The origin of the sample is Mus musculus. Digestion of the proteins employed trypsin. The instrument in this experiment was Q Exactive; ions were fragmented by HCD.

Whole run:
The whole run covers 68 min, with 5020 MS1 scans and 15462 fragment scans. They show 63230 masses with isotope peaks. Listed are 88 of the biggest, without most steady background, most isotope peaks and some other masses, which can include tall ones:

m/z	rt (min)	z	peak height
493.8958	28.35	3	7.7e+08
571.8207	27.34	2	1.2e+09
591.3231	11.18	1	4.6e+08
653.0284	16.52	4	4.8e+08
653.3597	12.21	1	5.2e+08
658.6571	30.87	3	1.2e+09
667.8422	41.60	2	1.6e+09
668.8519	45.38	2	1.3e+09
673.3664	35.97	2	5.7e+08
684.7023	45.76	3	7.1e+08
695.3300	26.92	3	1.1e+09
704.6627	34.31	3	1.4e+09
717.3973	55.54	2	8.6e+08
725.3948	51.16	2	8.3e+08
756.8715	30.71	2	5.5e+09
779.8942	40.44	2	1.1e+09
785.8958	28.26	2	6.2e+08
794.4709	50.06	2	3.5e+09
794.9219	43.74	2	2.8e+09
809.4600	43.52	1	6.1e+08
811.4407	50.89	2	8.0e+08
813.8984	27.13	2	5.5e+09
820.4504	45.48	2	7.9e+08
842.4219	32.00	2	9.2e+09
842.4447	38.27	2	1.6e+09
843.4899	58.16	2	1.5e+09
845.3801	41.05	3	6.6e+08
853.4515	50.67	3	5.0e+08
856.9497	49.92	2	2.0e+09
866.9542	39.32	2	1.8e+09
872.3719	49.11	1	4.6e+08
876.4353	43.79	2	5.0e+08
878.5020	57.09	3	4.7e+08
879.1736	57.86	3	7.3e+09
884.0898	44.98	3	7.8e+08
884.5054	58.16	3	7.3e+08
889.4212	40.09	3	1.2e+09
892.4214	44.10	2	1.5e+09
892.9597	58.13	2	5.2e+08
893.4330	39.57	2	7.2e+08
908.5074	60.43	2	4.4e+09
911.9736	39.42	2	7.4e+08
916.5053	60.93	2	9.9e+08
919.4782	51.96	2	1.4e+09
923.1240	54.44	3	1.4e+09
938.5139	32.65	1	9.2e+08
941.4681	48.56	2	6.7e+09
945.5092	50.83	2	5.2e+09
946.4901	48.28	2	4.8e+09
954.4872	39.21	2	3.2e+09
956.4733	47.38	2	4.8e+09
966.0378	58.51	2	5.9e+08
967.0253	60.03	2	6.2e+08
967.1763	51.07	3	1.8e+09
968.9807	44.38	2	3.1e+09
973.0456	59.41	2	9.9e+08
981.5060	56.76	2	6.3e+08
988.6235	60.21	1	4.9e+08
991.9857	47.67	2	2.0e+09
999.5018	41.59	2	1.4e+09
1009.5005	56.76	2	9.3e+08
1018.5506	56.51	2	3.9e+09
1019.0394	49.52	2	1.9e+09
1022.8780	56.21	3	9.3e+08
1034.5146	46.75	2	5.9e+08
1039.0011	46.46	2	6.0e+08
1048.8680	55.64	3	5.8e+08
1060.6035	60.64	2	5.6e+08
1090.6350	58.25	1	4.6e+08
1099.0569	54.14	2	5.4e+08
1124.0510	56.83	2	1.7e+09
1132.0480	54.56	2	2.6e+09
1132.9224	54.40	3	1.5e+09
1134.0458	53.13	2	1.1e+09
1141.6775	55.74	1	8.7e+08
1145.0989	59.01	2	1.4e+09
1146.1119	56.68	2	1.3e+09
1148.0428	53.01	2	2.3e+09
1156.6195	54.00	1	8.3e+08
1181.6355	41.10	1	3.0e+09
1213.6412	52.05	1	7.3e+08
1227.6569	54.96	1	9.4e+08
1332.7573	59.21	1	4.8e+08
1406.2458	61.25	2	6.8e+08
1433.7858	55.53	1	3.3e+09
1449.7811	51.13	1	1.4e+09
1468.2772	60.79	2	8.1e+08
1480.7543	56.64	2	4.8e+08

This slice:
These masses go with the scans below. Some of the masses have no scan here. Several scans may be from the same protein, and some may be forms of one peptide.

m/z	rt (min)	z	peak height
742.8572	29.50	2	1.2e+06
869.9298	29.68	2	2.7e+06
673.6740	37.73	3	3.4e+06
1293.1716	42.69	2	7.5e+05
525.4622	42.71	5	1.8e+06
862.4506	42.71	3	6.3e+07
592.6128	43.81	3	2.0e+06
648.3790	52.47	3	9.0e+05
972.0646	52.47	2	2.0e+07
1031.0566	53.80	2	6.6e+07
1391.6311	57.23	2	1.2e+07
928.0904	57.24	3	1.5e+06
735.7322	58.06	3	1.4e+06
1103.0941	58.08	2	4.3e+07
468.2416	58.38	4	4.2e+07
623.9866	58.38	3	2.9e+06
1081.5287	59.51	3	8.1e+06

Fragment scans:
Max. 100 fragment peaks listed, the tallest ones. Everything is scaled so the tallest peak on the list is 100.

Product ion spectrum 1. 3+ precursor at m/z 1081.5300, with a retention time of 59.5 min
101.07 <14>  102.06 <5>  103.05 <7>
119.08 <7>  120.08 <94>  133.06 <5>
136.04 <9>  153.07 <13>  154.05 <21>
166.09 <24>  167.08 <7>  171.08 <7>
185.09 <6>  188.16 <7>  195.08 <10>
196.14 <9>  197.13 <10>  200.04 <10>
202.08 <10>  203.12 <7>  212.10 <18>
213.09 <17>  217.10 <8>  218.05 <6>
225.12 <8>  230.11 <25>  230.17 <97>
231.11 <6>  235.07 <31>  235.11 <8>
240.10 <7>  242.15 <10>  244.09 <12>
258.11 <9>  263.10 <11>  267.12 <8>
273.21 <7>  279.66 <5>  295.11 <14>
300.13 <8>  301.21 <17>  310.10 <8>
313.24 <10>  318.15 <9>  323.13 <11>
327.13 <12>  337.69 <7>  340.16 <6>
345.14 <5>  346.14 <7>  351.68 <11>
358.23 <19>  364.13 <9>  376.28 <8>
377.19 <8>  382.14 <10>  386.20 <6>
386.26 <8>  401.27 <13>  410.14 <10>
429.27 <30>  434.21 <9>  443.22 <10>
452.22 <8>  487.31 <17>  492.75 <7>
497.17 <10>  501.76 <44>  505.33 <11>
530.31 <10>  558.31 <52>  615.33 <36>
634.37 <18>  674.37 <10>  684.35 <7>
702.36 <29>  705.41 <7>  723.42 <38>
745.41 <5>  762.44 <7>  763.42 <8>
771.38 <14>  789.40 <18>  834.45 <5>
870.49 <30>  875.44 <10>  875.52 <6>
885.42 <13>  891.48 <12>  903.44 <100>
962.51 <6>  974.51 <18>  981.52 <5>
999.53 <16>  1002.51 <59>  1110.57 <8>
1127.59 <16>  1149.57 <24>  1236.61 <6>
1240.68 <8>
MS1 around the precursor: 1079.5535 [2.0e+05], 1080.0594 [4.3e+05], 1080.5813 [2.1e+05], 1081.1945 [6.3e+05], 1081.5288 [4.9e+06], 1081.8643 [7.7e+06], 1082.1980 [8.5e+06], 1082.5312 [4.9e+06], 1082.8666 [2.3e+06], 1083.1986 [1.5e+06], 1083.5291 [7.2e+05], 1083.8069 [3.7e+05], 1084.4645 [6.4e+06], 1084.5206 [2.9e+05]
Matches:
  (tmt)-AGAEGSSNVFSM(ox)FDQTQIQEFK(tmt)EAF - 99%
Protein: Myosin regulatory light chain 11 (Myl11, P97457)
Peak assignments:
903.44	b8
230.17	intact tag
120.08	immonium F
1002.51	b9
558.31	b4
723.42	y4
615.33	b5
235.07	int SM(ox)
429.27	b3
870.49	y5
702.36	b6
230.11	int QT
166.09	y1
1149.57	b10
358.23	b2
789.40	b7
974.51	a9
212.10	int QT-H2O
634.37	int EFK(tmt)
301.21	b1
487.31	int K(tmt)E
1127.59	y7
999.53	y6
295.11	int M(ox)F
771.38	b7-H2O
101.07	immonium Q
885.42	b8-H2O
401.27	a3
327.13	int DQT-H2O
244.09	int DQ
505.33	int FK(tmt)
263.10	int FD
382.14	int FSM(ox)
497.17	int SM(ox)FD
410.14	int M(ox)FD
202.08	int SN
242.15	int QI
674.37	a6
875.44	a8
530.31	a4
258.11	int QE
364.13	int FSM(ox)-H2O
217.10	int FS-H2O
235.11	int FS
1240.68	y8
763.42	int EFK(tmt)E
1110.57	y7-NH3
267.12	int M(ox)F-CO
762.44	int QEFK(tmt)
705.41	y4-H2O
273.21	a1
684.35	b6-H2O
240.10	int QE-H2O
1236.61	b11
981.52	y6-H2O
102.06	immonium E
345.14	int DQT

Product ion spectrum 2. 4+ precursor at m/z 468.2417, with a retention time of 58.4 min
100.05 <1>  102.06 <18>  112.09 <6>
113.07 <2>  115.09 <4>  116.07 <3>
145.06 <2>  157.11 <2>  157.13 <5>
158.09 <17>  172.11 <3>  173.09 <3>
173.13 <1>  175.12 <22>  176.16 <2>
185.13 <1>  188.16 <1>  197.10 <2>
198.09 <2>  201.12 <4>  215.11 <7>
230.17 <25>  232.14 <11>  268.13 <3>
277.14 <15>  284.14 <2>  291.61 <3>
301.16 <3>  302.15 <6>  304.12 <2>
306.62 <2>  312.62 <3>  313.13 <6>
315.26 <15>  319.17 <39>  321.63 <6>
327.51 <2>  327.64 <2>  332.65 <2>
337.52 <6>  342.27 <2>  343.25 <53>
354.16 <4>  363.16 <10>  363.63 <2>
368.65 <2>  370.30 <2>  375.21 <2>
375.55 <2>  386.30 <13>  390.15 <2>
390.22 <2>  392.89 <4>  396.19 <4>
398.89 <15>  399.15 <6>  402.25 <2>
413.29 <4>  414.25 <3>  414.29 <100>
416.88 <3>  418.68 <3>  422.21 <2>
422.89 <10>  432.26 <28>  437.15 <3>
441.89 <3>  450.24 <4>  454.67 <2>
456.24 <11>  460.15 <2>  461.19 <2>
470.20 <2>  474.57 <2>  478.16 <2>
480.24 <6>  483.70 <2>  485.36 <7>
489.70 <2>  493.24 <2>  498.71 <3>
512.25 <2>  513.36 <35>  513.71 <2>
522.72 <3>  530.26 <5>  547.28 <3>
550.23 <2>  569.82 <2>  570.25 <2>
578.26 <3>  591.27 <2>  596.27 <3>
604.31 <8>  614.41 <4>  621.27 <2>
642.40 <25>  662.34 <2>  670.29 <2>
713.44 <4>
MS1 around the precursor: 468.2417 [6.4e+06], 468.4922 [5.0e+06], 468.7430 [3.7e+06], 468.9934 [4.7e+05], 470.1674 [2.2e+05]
Matches:
  (tmt)-LAVEALSSLDGDLSGR and a calcium ion in place of two protons (+37.947 Da), position not fixed by the fragments - 90%
Protein: Creatine kinase B-type (Ckb, Q04447)
Peak assignments:
414.29	b2
343.25	b1
319.17	y3
513.36	b3
432.26	y4
642.40	b4
230.17	intact tag
175.12	y1
102.06	immonium E
158.09	y1-NH3
315.26	a1
386.30	a2
232.14	y2
604.31	y6
485.36	a3
215.11	y2-NH3
302.15	y3-NH3
112.09	immonium R-NH3
157.13	int AL-CO
530.26	y5-NH3
201.12	int LS
614.41	a4
713.44	b5
522.72	y10^2+
414.25	y4-H2O
301.16	y3-H2O
547.28	y5
157.11	y1-H2O
513.71	y10-H2O^2+
570.25	y11-H2O^2+
145.06	int SG
470.20	y9-H2O^2+
670.29	y13-H2O^2+
173.13	int LS-CO
185.13	int AL

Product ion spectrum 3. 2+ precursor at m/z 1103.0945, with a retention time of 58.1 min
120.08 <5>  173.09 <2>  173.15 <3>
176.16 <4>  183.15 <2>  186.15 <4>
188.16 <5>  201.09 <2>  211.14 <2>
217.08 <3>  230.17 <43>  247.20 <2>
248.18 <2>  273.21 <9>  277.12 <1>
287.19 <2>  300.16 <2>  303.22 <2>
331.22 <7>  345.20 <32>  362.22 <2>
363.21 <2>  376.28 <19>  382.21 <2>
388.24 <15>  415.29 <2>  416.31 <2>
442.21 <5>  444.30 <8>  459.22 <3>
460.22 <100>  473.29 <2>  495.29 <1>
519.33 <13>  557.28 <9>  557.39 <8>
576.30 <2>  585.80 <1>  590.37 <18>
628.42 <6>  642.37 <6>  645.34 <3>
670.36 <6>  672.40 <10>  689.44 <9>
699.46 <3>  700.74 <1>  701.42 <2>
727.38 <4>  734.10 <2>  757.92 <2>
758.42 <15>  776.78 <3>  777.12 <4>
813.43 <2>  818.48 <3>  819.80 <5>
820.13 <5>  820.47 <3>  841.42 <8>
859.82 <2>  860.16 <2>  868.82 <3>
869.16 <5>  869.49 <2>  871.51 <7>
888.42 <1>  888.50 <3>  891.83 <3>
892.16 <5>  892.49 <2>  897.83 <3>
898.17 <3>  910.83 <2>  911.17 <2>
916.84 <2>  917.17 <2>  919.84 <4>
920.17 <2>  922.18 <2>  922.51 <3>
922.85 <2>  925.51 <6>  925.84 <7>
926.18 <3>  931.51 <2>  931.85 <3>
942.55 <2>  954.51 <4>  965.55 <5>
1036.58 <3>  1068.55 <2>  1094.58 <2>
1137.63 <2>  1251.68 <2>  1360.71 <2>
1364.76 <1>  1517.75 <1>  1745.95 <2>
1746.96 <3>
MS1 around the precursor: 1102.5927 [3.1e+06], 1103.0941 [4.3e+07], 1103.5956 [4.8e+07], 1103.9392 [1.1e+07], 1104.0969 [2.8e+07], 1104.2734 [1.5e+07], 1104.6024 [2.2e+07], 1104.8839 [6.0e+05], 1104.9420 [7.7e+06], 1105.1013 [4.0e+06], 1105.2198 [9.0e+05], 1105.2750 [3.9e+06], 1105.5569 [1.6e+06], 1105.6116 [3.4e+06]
Matches:
  (tmt)-DDPIGNLNTAFEVAE(me)K(tmt) - 90%
Protein: Alpha-actinin-3 (Actn3, O88990)
Peak assignments:
460.22	b2
230.17	intact tag
345.20	b1
376.28	y1
590.37	y3
519.33	y2
689.44	y4
557.28	b3
841.42	b6
670.36	b4
642.37	a4
442.21	b2-H2O
965.55	y6
120.08	immonium F
954.51	b7
727.38	b5
818.48	y5
1746.96	y14 isotope
1036.58	y7
1745.95	y14
183.15	int PI-CO
1251.68	y9
382.21	int PIGN
173.09	int TA
1068.55	b8
1137.63	y8
300.16	int EVA
211.14	int PI
1094.58	prec-NH3^2+
813.43	a6
1364.76	y10
495.29	int PIGNL
277.12	int FE

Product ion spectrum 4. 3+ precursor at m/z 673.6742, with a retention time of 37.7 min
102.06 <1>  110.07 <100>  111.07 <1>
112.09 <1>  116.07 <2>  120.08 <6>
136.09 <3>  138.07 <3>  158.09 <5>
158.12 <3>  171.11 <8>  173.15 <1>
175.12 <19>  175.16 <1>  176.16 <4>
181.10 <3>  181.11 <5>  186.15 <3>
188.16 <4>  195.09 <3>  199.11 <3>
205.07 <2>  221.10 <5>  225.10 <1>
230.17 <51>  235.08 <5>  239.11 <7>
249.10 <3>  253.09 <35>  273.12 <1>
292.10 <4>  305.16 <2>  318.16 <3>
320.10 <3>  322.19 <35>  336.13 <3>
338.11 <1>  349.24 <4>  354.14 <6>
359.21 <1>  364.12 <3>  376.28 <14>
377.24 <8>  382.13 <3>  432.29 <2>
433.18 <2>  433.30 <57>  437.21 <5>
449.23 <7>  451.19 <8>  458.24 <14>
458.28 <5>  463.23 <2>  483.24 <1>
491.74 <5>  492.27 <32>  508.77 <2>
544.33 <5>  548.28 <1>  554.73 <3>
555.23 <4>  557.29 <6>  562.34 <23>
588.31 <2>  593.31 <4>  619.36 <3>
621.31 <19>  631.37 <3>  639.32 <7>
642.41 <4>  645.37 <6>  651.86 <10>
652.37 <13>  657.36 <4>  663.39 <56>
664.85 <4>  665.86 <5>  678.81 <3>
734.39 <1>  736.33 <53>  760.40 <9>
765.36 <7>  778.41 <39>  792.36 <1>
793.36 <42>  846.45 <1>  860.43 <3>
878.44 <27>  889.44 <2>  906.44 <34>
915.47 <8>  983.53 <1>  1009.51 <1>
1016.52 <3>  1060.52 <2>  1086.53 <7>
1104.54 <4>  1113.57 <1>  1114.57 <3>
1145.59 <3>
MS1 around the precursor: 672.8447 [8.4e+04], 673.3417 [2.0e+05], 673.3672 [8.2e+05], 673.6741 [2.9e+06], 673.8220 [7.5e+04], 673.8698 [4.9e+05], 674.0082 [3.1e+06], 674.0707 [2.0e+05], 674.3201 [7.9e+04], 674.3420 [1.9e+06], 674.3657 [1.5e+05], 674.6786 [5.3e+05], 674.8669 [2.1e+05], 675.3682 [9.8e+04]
Matches:
  (tmt)-FDEN(deam)GLPTHDTEGK(tmt) - 99%
Protein: Cysteine--tRNA ligase, cytoplasmic (Cars1, Q9ER72)
Peak assignments:
110.07	immonium H
433.30	y2
663.39	y4
736.33	b4
230.17	intact tag
793.36	b5
778.41	y5
253.09	int HD
906.44	b6
492.27	b2
878.44	a6
562.34	y3
621.31	b3
376.28	y1
458.24	y6^2+
760.40	y5-H2O
377.24	b1
915.47	y6
451.19	int PTHD
171.11	int GL
765.36	a5
1086.53	b8-H2O
449.23	y6-H2O^2+
239.11	int TH
120.08	immonium F
557.29	y8^2+
354.14	int THD
645.37	y4-H2O
544.33	y3-H2O
221.10	int TH-H2O
593.31	a3
1104.54	b8
349.24	a1
199.11	int PT
1016.52	y7
336.13	int THD-H2O
678.81	b10^2+
181.10	int PT-H2O
508.77	y7^2+
1113.57	y8
548.28	y8-H2O^2+
102.06	immonium E
225.10	int HD-CO

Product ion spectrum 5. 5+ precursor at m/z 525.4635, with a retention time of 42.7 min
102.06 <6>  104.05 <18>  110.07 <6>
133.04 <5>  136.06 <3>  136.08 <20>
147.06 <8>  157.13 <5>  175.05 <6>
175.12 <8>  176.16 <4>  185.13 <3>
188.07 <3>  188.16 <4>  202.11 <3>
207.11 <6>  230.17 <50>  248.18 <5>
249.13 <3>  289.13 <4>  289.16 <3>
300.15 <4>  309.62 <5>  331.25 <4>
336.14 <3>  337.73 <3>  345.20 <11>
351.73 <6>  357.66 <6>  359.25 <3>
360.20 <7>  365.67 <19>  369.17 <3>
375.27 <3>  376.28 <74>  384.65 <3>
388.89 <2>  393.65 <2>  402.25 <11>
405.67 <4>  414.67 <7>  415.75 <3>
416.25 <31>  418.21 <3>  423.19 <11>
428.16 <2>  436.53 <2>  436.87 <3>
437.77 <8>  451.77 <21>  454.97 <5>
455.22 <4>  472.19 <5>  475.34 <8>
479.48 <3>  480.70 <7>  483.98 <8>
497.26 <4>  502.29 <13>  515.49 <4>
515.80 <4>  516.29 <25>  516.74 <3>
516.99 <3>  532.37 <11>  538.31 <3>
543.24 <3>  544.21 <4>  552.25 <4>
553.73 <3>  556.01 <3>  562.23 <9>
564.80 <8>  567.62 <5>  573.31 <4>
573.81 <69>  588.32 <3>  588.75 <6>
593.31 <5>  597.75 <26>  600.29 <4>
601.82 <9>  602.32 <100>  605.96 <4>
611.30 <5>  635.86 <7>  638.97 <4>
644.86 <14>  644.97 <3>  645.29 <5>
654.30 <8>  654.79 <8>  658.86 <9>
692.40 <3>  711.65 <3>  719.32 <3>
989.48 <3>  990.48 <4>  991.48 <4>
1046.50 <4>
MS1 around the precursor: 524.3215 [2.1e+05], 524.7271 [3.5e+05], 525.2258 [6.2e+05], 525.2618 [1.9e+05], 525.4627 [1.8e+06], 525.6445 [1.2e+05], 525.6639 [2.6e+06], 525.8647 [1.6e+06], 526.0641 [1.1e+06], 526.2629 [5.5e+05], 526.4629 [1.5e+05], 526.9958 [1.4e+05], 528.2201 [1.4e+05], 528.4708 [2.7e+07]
Matches:
  (tmt)-DK(tmt)EAEDGIIAYDDC(cam)GVK(tmt) and a calcium ion in place of two protons (+37.947 Da), position not fixed by the fragments - 90%
Protein: Cold shock domain-containing protein E1 (Csde1, Q91W50)
Peak assignments:
602.32	b7^2+
376.28	y1
573.81	b6^2+
230.17	intact tag
416.25	b3^2+
597.75	y8^2+
516.29	b5^2+
451.77	b4^2+
136.08	immonium Y
345.20	b1
532.37	y3
423.19	y5^2+
562.23	y7^2+
658.86	b8^2+
564.80	b6-H2O^2+
475.34	y2
654.79	y9^2+ isotope
654.30	y9^2+
414.67	y5-NH3^2+
480.70	y6^2+
351.73	b2^2+
588.75	y8-H2O^2+
102.06	immonium E
645.29	y9-H2O^2+
472.19	y6-NH3^2+
133.04	immonium C(cam)
157.13	int IA-CO
593.31	b7-H2O^2+
359.25	y1-NH3
692.40	y4
185.13	int IA

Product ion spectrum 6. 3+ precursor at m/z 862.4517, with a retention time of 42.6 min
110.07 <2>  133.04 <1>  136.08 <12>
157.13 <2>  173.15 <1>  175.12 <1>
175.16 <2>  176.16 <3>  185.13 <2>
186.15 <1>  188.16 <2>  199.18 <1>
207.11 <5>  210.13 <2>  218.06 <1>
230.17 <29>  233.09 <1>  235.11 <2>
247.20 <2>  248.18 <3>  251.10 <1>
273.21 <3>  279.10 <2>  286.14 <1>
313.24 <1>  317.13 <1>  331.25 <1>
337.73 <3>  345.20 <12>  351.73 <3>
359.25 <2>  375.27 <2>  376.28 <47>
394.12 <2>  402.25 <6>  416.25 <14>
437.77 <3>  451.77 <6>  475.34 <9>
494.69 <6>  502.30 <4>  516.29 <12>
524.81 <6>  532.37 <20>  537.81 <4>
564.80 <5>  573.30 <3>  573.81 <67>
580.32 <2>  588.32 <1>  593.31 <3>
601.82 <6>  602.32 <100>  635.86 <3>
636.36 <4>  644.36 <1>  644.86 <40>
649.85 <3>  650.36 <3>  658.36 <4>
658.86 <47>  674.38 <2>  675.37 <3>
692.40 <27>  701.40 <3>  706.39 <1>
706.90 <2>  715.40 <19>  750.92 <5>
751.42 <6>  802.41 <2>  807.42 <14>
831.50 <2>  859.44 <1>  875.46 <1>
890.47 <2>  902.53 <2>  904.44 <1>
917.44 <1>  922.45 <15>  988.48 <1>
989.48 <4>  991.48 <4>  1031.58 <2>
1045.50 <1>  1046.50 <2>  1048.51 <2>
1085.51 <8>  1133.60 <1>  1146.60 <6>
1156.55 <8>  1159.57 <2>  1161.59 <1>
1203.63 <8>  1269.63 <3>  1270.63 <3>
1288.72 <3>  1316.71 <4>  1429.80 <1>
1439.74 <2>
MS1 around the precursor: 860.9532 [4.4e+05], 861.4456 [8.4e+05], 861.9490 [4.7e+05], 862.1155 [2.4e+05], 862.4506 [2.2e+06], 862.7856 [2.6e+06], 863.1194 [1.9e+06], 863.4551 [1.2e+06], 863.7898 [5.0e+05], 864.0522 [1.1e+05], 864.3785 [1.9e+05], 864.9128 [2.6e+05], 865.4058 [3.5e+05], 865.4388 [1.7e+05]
Against scan 5, the neutral mass is about 37.95 Da lighter. Recurring here: that scan's b5^2+, b6^2+, b7^2+, b8^2+, y1, y2, y3 and y4.
Matches:
  (tmt)-DK(tmt)EAEDGIIAYDDC(cam)GVK(tmt) - 99%
Protein: Cold shock domain-containing protein E1 (Csde1, Q91W50)
Peak assignments:
602.32	b7^2+
573.81	b6^2+
376.28	y1
658.86	b8^2+
230.17	intact tag
692.40	y4
532.37	y3
715.40	b9^2+
922.45	y6
416.25	b3^2+
807.42	y5
136.08	immonium Y
516.29	b5^2+
345.20	b1
475.34	y2
1085.51	y7
1156.55	y8
1203.63	b7
451.77	b4^2+
1146.60	b6
751.42	b10^2+ isotope
750.92	b10^2+
564.80	b6-H2O^2+
207.11	int AY-CO
1316.71	b8
1270.63	y9 isotope
1288.72	a8
1269.63	y9
351.73	b2^2+
675.37	y4-NH3
650.36	b8-H2O^2+ isotope
649.85	b8-H2O^2+
593.31	b7-H2O^2+
359.25	y1-NH3
1031.58	b5
157.13	int IA-CO
279.10	int YD
831.50	b3
902.53	b4
706.90	b9-H2O^2+ isotope
1439.74	y11
394.12	int YDD
185.13	int IA
235.11	int AY
706.39	b9-H2O^2+
1429.80	b9
133.04	immonium C(cam)
904.44	y6-H2O
317.13	int C(cam)GV
218.06	int C(cam)G
251.10	int YD-CO
286.14	int DGI

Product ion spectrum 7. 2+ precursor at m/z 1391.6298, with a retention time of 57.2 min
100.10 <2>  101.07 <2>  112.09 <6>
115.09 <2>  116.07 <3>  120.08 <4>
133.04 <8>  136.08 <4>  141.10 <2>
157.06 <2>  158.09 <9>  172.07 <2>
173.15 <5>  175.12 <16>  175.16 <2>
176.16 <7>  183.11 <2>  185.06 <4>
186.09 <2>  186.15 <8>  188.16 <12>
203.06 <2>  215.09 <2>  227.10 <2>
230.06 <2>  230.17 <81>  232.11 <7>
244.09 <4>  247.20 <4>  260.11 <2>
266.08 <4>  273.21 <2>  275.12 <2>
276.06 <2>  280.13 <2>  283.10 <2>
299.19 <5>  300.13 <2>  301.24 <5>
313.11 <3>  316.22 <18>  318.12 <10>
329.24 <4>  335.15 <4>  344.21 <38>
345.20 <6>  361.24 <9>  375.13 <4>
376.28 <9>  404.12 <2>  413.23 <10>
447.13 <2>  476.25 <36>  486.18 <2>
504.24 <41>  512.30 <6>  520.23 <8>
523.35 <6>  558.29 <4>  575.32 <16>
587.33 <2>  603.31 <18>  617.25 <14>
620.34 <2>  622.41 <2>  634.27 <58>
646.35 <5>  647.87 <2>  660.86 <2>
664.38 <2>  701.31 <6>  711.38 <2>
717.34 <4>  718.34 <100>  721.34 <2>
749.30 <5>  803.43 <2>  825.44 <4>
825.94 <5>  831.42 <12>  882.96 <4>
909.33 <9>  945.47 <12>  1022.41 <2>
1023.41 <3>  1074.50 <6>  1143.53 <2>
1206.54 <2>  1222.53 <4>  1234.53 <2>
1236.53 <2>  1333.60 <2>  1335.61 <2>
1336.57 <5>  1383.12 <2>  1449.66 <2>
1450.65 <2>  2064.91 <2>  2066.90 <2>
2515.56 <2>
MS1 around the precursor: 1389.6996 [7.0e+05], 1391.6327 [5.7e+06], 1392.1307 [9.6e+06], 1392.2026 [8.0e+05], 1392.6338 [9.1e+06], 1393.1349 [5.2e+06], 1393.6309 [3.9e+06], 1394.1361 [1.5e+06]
Matches:
  (tmt)-NC(cam)VDINEC(cam)VLNSLLC(cam)DNGQC(cam)R - 99%
Protein: Fibrillin-1 (Fbn1, Q61554)
Peak assignments:
718.34	b4
230.17	intact tag
634.27	y5
504.24	b2
344.21	b1
476.25	a2
316.22	a1
603.31	b3
575.32	a3
175.12	y1
617.25	y5-NH3
831.42	b5
945.47	b6
318.12	y2-NH3
158.09	y1-NH3
909.33	y7
133.04	immonium C(cam)
520.23	y4
232.11	int C(cam)V-CO
112.09	immonium R-NH3
701.31	b4-NH3
1074.50	b7
749.30	y6
1336.57	y11
375.13	int C(cam)VD
335.15	y2
1222.53	y10
244.09	int NE
1234.53	b8
300.13	int NGQ
186.09	int GQ
1022.41	y8
803.43	a5
172.07	int NG
2064.91	y17
276.06	int C(cam)D
404.12	int NEC(cam)
1206.54	a8
260.11	int C(cam)V
101.07	immonium Q
1383.12	prec-NH3^2+
1449.66	y12
447.13	int C(cam)DNG
1333.60	b9

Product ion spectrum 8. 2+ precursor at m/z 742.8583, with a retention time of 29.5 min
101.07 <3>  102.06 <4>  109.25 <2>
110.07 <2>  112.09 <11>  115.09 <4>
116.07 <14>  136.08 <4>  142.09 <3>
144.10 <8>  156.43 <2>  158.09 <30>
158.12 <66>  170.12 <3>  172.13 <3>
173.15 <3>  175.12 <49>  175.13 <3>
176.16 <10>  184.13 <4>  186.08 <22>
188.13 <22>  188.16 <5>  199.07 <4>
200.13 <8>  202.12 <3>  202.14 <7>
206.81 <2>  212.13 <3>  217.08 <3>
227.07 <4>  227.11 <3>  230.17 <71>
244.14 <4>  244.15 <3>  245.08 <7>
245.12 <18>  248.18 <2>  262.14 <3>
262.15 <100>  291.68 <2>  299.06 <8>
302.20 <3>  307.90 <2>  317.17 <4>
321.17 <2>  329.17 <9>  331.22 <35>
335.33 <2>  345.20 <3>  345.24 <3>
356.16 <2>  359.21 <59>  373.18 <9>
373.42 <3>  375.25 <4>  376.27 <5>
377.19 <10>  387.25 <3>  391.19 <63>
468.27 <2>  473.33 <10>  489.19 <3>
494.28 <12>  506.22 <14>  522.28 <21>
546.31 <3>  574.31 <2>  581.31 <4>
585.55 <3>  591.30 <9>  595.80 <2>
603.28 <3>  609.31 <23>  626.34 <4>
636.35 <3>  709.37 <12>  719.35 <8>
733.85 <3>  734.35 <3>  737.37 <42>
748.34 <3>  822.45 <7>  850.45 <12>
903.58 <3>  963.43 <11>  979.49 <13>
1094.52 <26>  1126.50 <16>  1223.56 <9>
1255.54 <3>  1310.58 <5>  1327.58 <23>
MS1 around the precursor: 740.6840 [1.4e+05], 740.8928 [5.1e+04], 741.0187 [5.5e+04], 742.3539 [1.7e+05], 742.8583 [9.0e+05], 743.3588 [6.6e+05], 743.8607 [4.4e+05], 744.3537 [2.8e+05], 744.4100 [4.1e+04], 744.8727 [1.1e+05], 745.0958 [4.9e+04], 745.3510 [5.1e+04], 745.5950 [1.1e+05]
Matches:
  (tmt)-EYSQLEN(deam)ESR - 99%
Protein: Isoform 3 of Titin (Ttn, A2ASS6-3)
Peak assignments:
262.15	y2
230.17	intact tag
391.19	y3
359.21	b1
175.12	y1
737.37	b4
331.22	a1
158.09	y1-NH3
1094.52	b7
609.31	b3
522.28	b2
245.12	y2-NH3
1126.50	y9
506.22	y4
979.49	b6
850.45	b5
494.28	a2
709.37	a4
112.09	immonium R-NH3
963.43	y8
373.18	y3-H2O
591.30	b3-H2O
1223.56	b8
719.35	b4-H2O
822.45	a5
245.08	int EN(deam)
227.07	int EN(deam)-H2O
136.08	immonium Y
199.07	int ES-H2O
244.14	y2-H2O
102.06	immonium E
581.31	a3
734.35	prec-H2O^2+ isotope
101.07	immonium Q
733.85	prec-H2O^2+
489.19	y4-NH3
217.08	int ES
748.34	y6

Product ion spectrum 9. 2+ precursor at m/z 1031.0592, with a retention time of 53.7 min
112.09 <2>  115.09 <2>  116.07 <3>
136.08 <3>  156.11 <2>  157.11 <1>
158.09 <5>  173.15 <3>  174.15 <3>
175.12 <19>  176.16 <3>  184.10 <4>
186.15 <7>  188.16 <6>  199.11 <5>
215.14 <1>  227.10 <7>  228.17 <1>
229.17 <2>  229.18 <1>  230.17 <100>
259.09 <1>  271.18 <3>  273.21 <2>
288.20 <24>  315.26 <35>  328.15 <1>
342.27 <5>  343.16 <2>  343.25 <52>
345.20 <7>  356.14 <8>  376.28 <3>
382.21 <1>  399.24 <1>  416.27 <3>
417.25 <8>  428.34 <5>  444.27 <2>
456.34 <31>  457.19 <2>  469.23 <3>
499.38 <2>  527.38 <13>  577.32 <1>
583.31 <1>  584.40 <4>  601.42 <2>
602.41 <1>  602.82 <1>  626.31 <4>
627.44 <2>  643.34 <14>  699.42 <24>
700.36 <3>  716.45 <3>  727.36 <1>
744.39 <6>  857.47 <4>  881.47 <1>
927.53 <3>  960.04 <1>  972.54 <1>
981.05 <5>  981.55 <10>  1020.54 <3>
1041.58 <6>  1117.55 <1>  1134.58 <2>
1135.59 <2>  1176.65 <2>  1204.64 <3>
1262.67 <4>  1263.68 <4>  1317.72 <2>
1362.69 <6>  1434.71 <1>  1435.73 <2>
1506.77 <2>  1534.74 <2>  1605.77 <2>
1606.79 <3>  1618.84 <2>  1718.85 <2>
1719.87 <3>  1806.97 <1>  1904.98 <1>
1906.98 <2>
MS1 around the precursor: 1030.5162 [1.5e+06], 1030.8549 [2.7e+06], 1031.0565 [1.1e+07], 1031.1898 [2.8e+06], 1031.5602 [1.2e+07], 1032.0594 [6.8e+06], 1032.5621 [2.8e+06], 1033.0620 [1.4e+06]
Matches:
  (tmt)-ILAGDK(succ)NYITPEELR - 90%
Protein: Alpha-actinin-3 (Actn3, O88990)
Peak assignments:
230.17	intact tag
343.25	b1
315.26	a1
456.34	b2
288.20	y2
699.42	b5
175.12	y1
643.34	y5
527.38	b3
356.14	int PEE
417.25	y3
227.10	int PE
1362.69	y10
744.39	y6
1041.58	b7
158.09	y1-NH3
428.34	a2
199.11	int TP
584.40	b4
626.31	y5-NH3
857.47	y7
927.53	b6
1606.79	y13 isotope
1020.54	y8
1204.64	b8
469.23	int PEEL
136.08	immonium Y
1719.87	y14 isotope
271.18	y2-NH3
1534.74	y12
112.09	immonium R-NH3
1135.59	y9 isotope
499.38	a3
1605.77	y13
1317.72	b9
1134.58	y9
457.19	int TPEE
1176.65	a8
343.16	int K(succ)N
1718.85	y14
328.15	int TPE
215.14	int IT
157.11	y1-H2O
727.36	y6-NH3
399.24	y3-H2O
602.82	b8^2+
1117.55	y9-NH3
259.09	int EE

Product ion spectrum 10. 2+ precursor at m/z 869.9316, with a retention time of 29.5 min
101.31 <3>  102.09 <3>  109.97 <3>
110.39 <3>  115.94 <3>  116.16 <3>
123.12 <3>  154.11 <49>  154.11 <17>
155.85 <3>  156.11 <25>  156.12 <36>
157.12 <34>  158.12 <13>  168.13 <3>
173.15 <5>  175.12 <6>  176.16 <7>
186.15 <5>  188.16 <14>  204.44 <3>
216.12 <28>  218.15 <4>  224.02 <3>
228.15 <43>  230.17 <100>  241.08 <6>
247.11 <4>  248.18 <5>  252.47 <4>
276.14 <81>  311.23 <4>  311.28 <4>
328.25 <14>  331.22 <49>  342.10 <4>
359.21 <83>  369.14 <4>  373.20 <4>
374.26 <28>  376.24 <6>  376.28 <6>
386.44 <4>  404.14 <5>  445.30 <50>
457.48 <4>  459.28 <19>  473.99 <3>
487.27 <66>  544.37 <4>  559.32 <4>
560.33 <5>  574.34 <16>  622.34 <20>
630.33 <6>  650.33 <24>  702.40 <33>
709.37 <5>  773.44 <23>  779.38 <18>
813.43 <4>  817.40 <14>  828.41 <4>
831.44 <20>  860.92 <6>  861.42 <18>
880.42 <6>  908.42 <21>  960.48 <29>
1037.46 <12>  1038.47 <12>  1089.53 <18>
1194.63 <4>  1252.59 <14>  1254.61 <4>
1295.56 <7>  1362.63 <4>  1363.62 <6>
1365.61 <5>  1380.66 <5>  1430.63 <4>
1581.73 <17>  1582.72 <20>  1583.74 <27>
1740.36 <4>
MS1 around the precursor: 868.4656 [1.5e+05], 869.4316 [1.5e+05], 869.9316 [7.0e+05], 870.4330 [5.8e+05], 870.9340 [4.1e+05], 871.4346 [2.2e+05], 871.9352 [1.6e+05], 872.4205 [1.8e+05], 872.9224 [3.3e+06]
Matches:
  (tmt)-EQYEEEQES(-h2o)K(tmt) - 90%
Protein: Myosin-2 (Myh2, G3UW82)
Peak assignments:
230.17	intact tag
359.21	b1
487.27	b2
445.30	y2
331.22	a1
702.40	y4
960.48	y6
650.33	b3
908.42	b5
622.34	a3
831.44	y5
459.28	a2
1089.53	y7
861.42	prec-NH3^2+
779.38	b4
574.34	y3
1252.59	y8
1038.47	b6 isotope
1037.46	b6
376.28	y1
860.92	prec-H2O^2+
880.42	a5
1363.62	y9-NH3
1362.63	y9-H2O
813.43	y5-H2O

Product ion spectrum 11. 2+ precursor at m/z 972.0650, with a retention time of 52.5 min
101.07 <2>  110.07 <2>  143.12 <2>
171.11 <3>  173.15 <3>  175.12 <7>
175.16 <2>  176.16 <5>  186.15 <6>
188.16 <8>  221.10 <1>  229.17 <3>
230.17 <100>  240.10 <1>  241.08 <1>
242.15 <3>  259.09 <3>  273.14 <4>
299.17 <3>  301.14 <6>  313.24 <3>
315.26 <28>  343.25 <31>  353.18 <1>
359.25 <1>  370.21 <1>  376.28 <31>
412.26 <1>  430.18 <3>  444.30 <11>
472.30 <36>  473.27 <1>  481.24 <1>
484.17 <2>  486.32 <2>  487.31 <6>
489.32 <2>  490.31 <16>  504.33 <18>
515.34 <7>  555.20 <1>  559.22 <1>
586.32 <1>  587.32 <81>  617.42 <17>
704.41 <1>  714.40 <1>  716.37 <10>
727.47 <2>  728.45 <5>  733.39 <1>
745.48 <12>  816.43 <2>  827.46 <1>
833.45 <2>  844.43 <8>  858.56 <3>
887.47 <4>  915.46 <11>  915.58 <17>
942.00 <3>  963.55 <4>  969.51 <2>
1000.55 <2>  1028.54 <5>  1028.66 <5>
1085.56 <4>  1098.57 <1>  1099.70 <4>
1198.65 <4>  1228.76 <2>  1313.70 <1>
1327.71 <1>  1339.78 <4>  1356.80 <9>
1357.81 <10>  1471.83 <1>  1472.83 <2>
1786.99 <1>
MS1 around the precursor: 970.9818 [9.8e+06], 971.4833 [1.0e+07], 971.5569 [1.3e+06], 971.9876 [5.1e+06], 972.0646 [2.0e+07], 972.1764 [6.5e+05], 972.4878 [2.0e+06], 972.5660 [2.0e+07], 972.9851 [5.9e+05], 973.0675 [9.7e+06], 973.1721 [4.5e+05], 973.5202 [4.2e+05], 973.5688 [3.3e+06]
Matches:
  (tmt)-IEDEQAIGIQLQK(tmt) - 99%
Protein: Myosin-2 (Myh2, G3UW82)
Peak assignments:
230.17	intact tag
587.32	b3
472.30	b2
343.25	b1
376.28	y1
315.26	a1
504.33	y2
915.58	y6
617.42	y3
745.48	y4
915.46	b6
444.30	a2
1357.81	y10 isotope
716.37	b4
1356.80	y10
844.43	b5
487.31	y2-NH3
1028.54	b7
728.45	y4-NH3
1028.66	y7
1099.70	y8
887.47	a6
963.55	prec-NH3^2+
1085.56	b8
1339.78	y10-NH3
1198.65	b9
858.56	y5
242.15	int IQ
299.17	int GIQ
171.11	int IG
816.43	a5
486.32	y2-H2O
143.12	int IG-CO
727.47	y4-H2O
1000.55	a7
101.07	immonium Q
1472.83	y11 isotope
1471.83	y11
412.26	int IGIQ
370.21	int QLQ
359.25	y1-NH3

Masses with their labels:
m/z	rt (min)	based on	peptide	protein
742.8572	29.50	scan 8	(tmt)-EYSQLEN(deam)ESR	Ttn
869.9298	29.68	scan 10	(tmt)-EQYEEEQES(-h2o)K(tmt)	Myh2
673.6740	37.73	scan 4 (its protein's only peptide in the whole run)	(tmt)-FDEN(deam)GLPTHDTEGK(tmt)	Cars1 (rests on one peptide)
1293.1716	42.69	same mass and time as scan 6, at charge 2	(tmt)-DK(tmt)EAEDGIIAYDDC(cam)GVK(tmt)	Csde1
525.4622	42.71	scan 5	(tmt)-DK(tmt)EAEDGIIAYDDC(cam)GVK(tmt) + a calcium ion in place of two protons (+37.947 Da) (site open)	Csde1
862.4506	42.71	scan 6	(tmt)-DK(tmt)EAEDGIIAYDDC(cam)GVK(tmt)	Csde1
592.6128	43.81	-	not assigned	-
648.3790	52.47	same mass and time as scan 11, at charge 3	(tmt)-IEDEQAIGIQLQK(tmt)	Myh2
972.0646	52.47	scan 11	(tmt)-IEDEQAIGIQLQK(tmt)	Myh2
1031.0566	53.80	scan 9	(tmt)-ILAGDK(succ)NYITPEELR	Actn3
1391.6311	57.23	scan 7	(tmt)-NC(cam)VDINEC(cam)VLNSLLC(cam)DNGQC(cam)R	Fbn1
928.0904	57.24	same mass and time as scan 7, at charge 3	(tmt)-NC(cam)VDINEC(cam)VLNSLLC(cam)DNGQC(cam)R	Fbn1
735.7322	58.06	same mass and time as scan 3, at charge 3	(tmt)-DDPIGNLNTAFEVAE(me)K(tmt)	Actn3
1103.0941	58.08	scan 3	(tmt)-DDPIGNLNTAFEVAE(me)K(tmt)	Actn3
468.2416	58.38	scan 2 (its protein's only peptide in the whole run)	(tmt)-LAVEALSSLDGDLSGR + a calcium ion in place of two protons (+37.947 Da) (site open)	Ckb (rests on one peptide)
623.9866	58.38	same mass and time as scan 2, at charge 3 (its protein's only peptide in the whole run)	(tmt)-LAVEALSSLDGDLSGR, carrying a calcium ion in place of two protons (+37.947 Da) at an undetermined site	Ckb (rests on one peptide)
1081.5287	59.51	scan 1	(tmt)-AGAEGSSNVFSM(ox)FDQTQIQEFK(tmt)EAF	Myl11

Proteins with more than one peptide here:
- Scans 3 and 9: 2 peptides of Alpha-actinin-3 (Actn3, O88990). These scans cover residues 212-227 and 843-857 of its 900 residues.
- Scans 10 and 11: 2 peptides of Myosin-2 (Myh2, G3UW82). These scans cover residues 1101-1113 and 1352-1361 of its 1942 residues.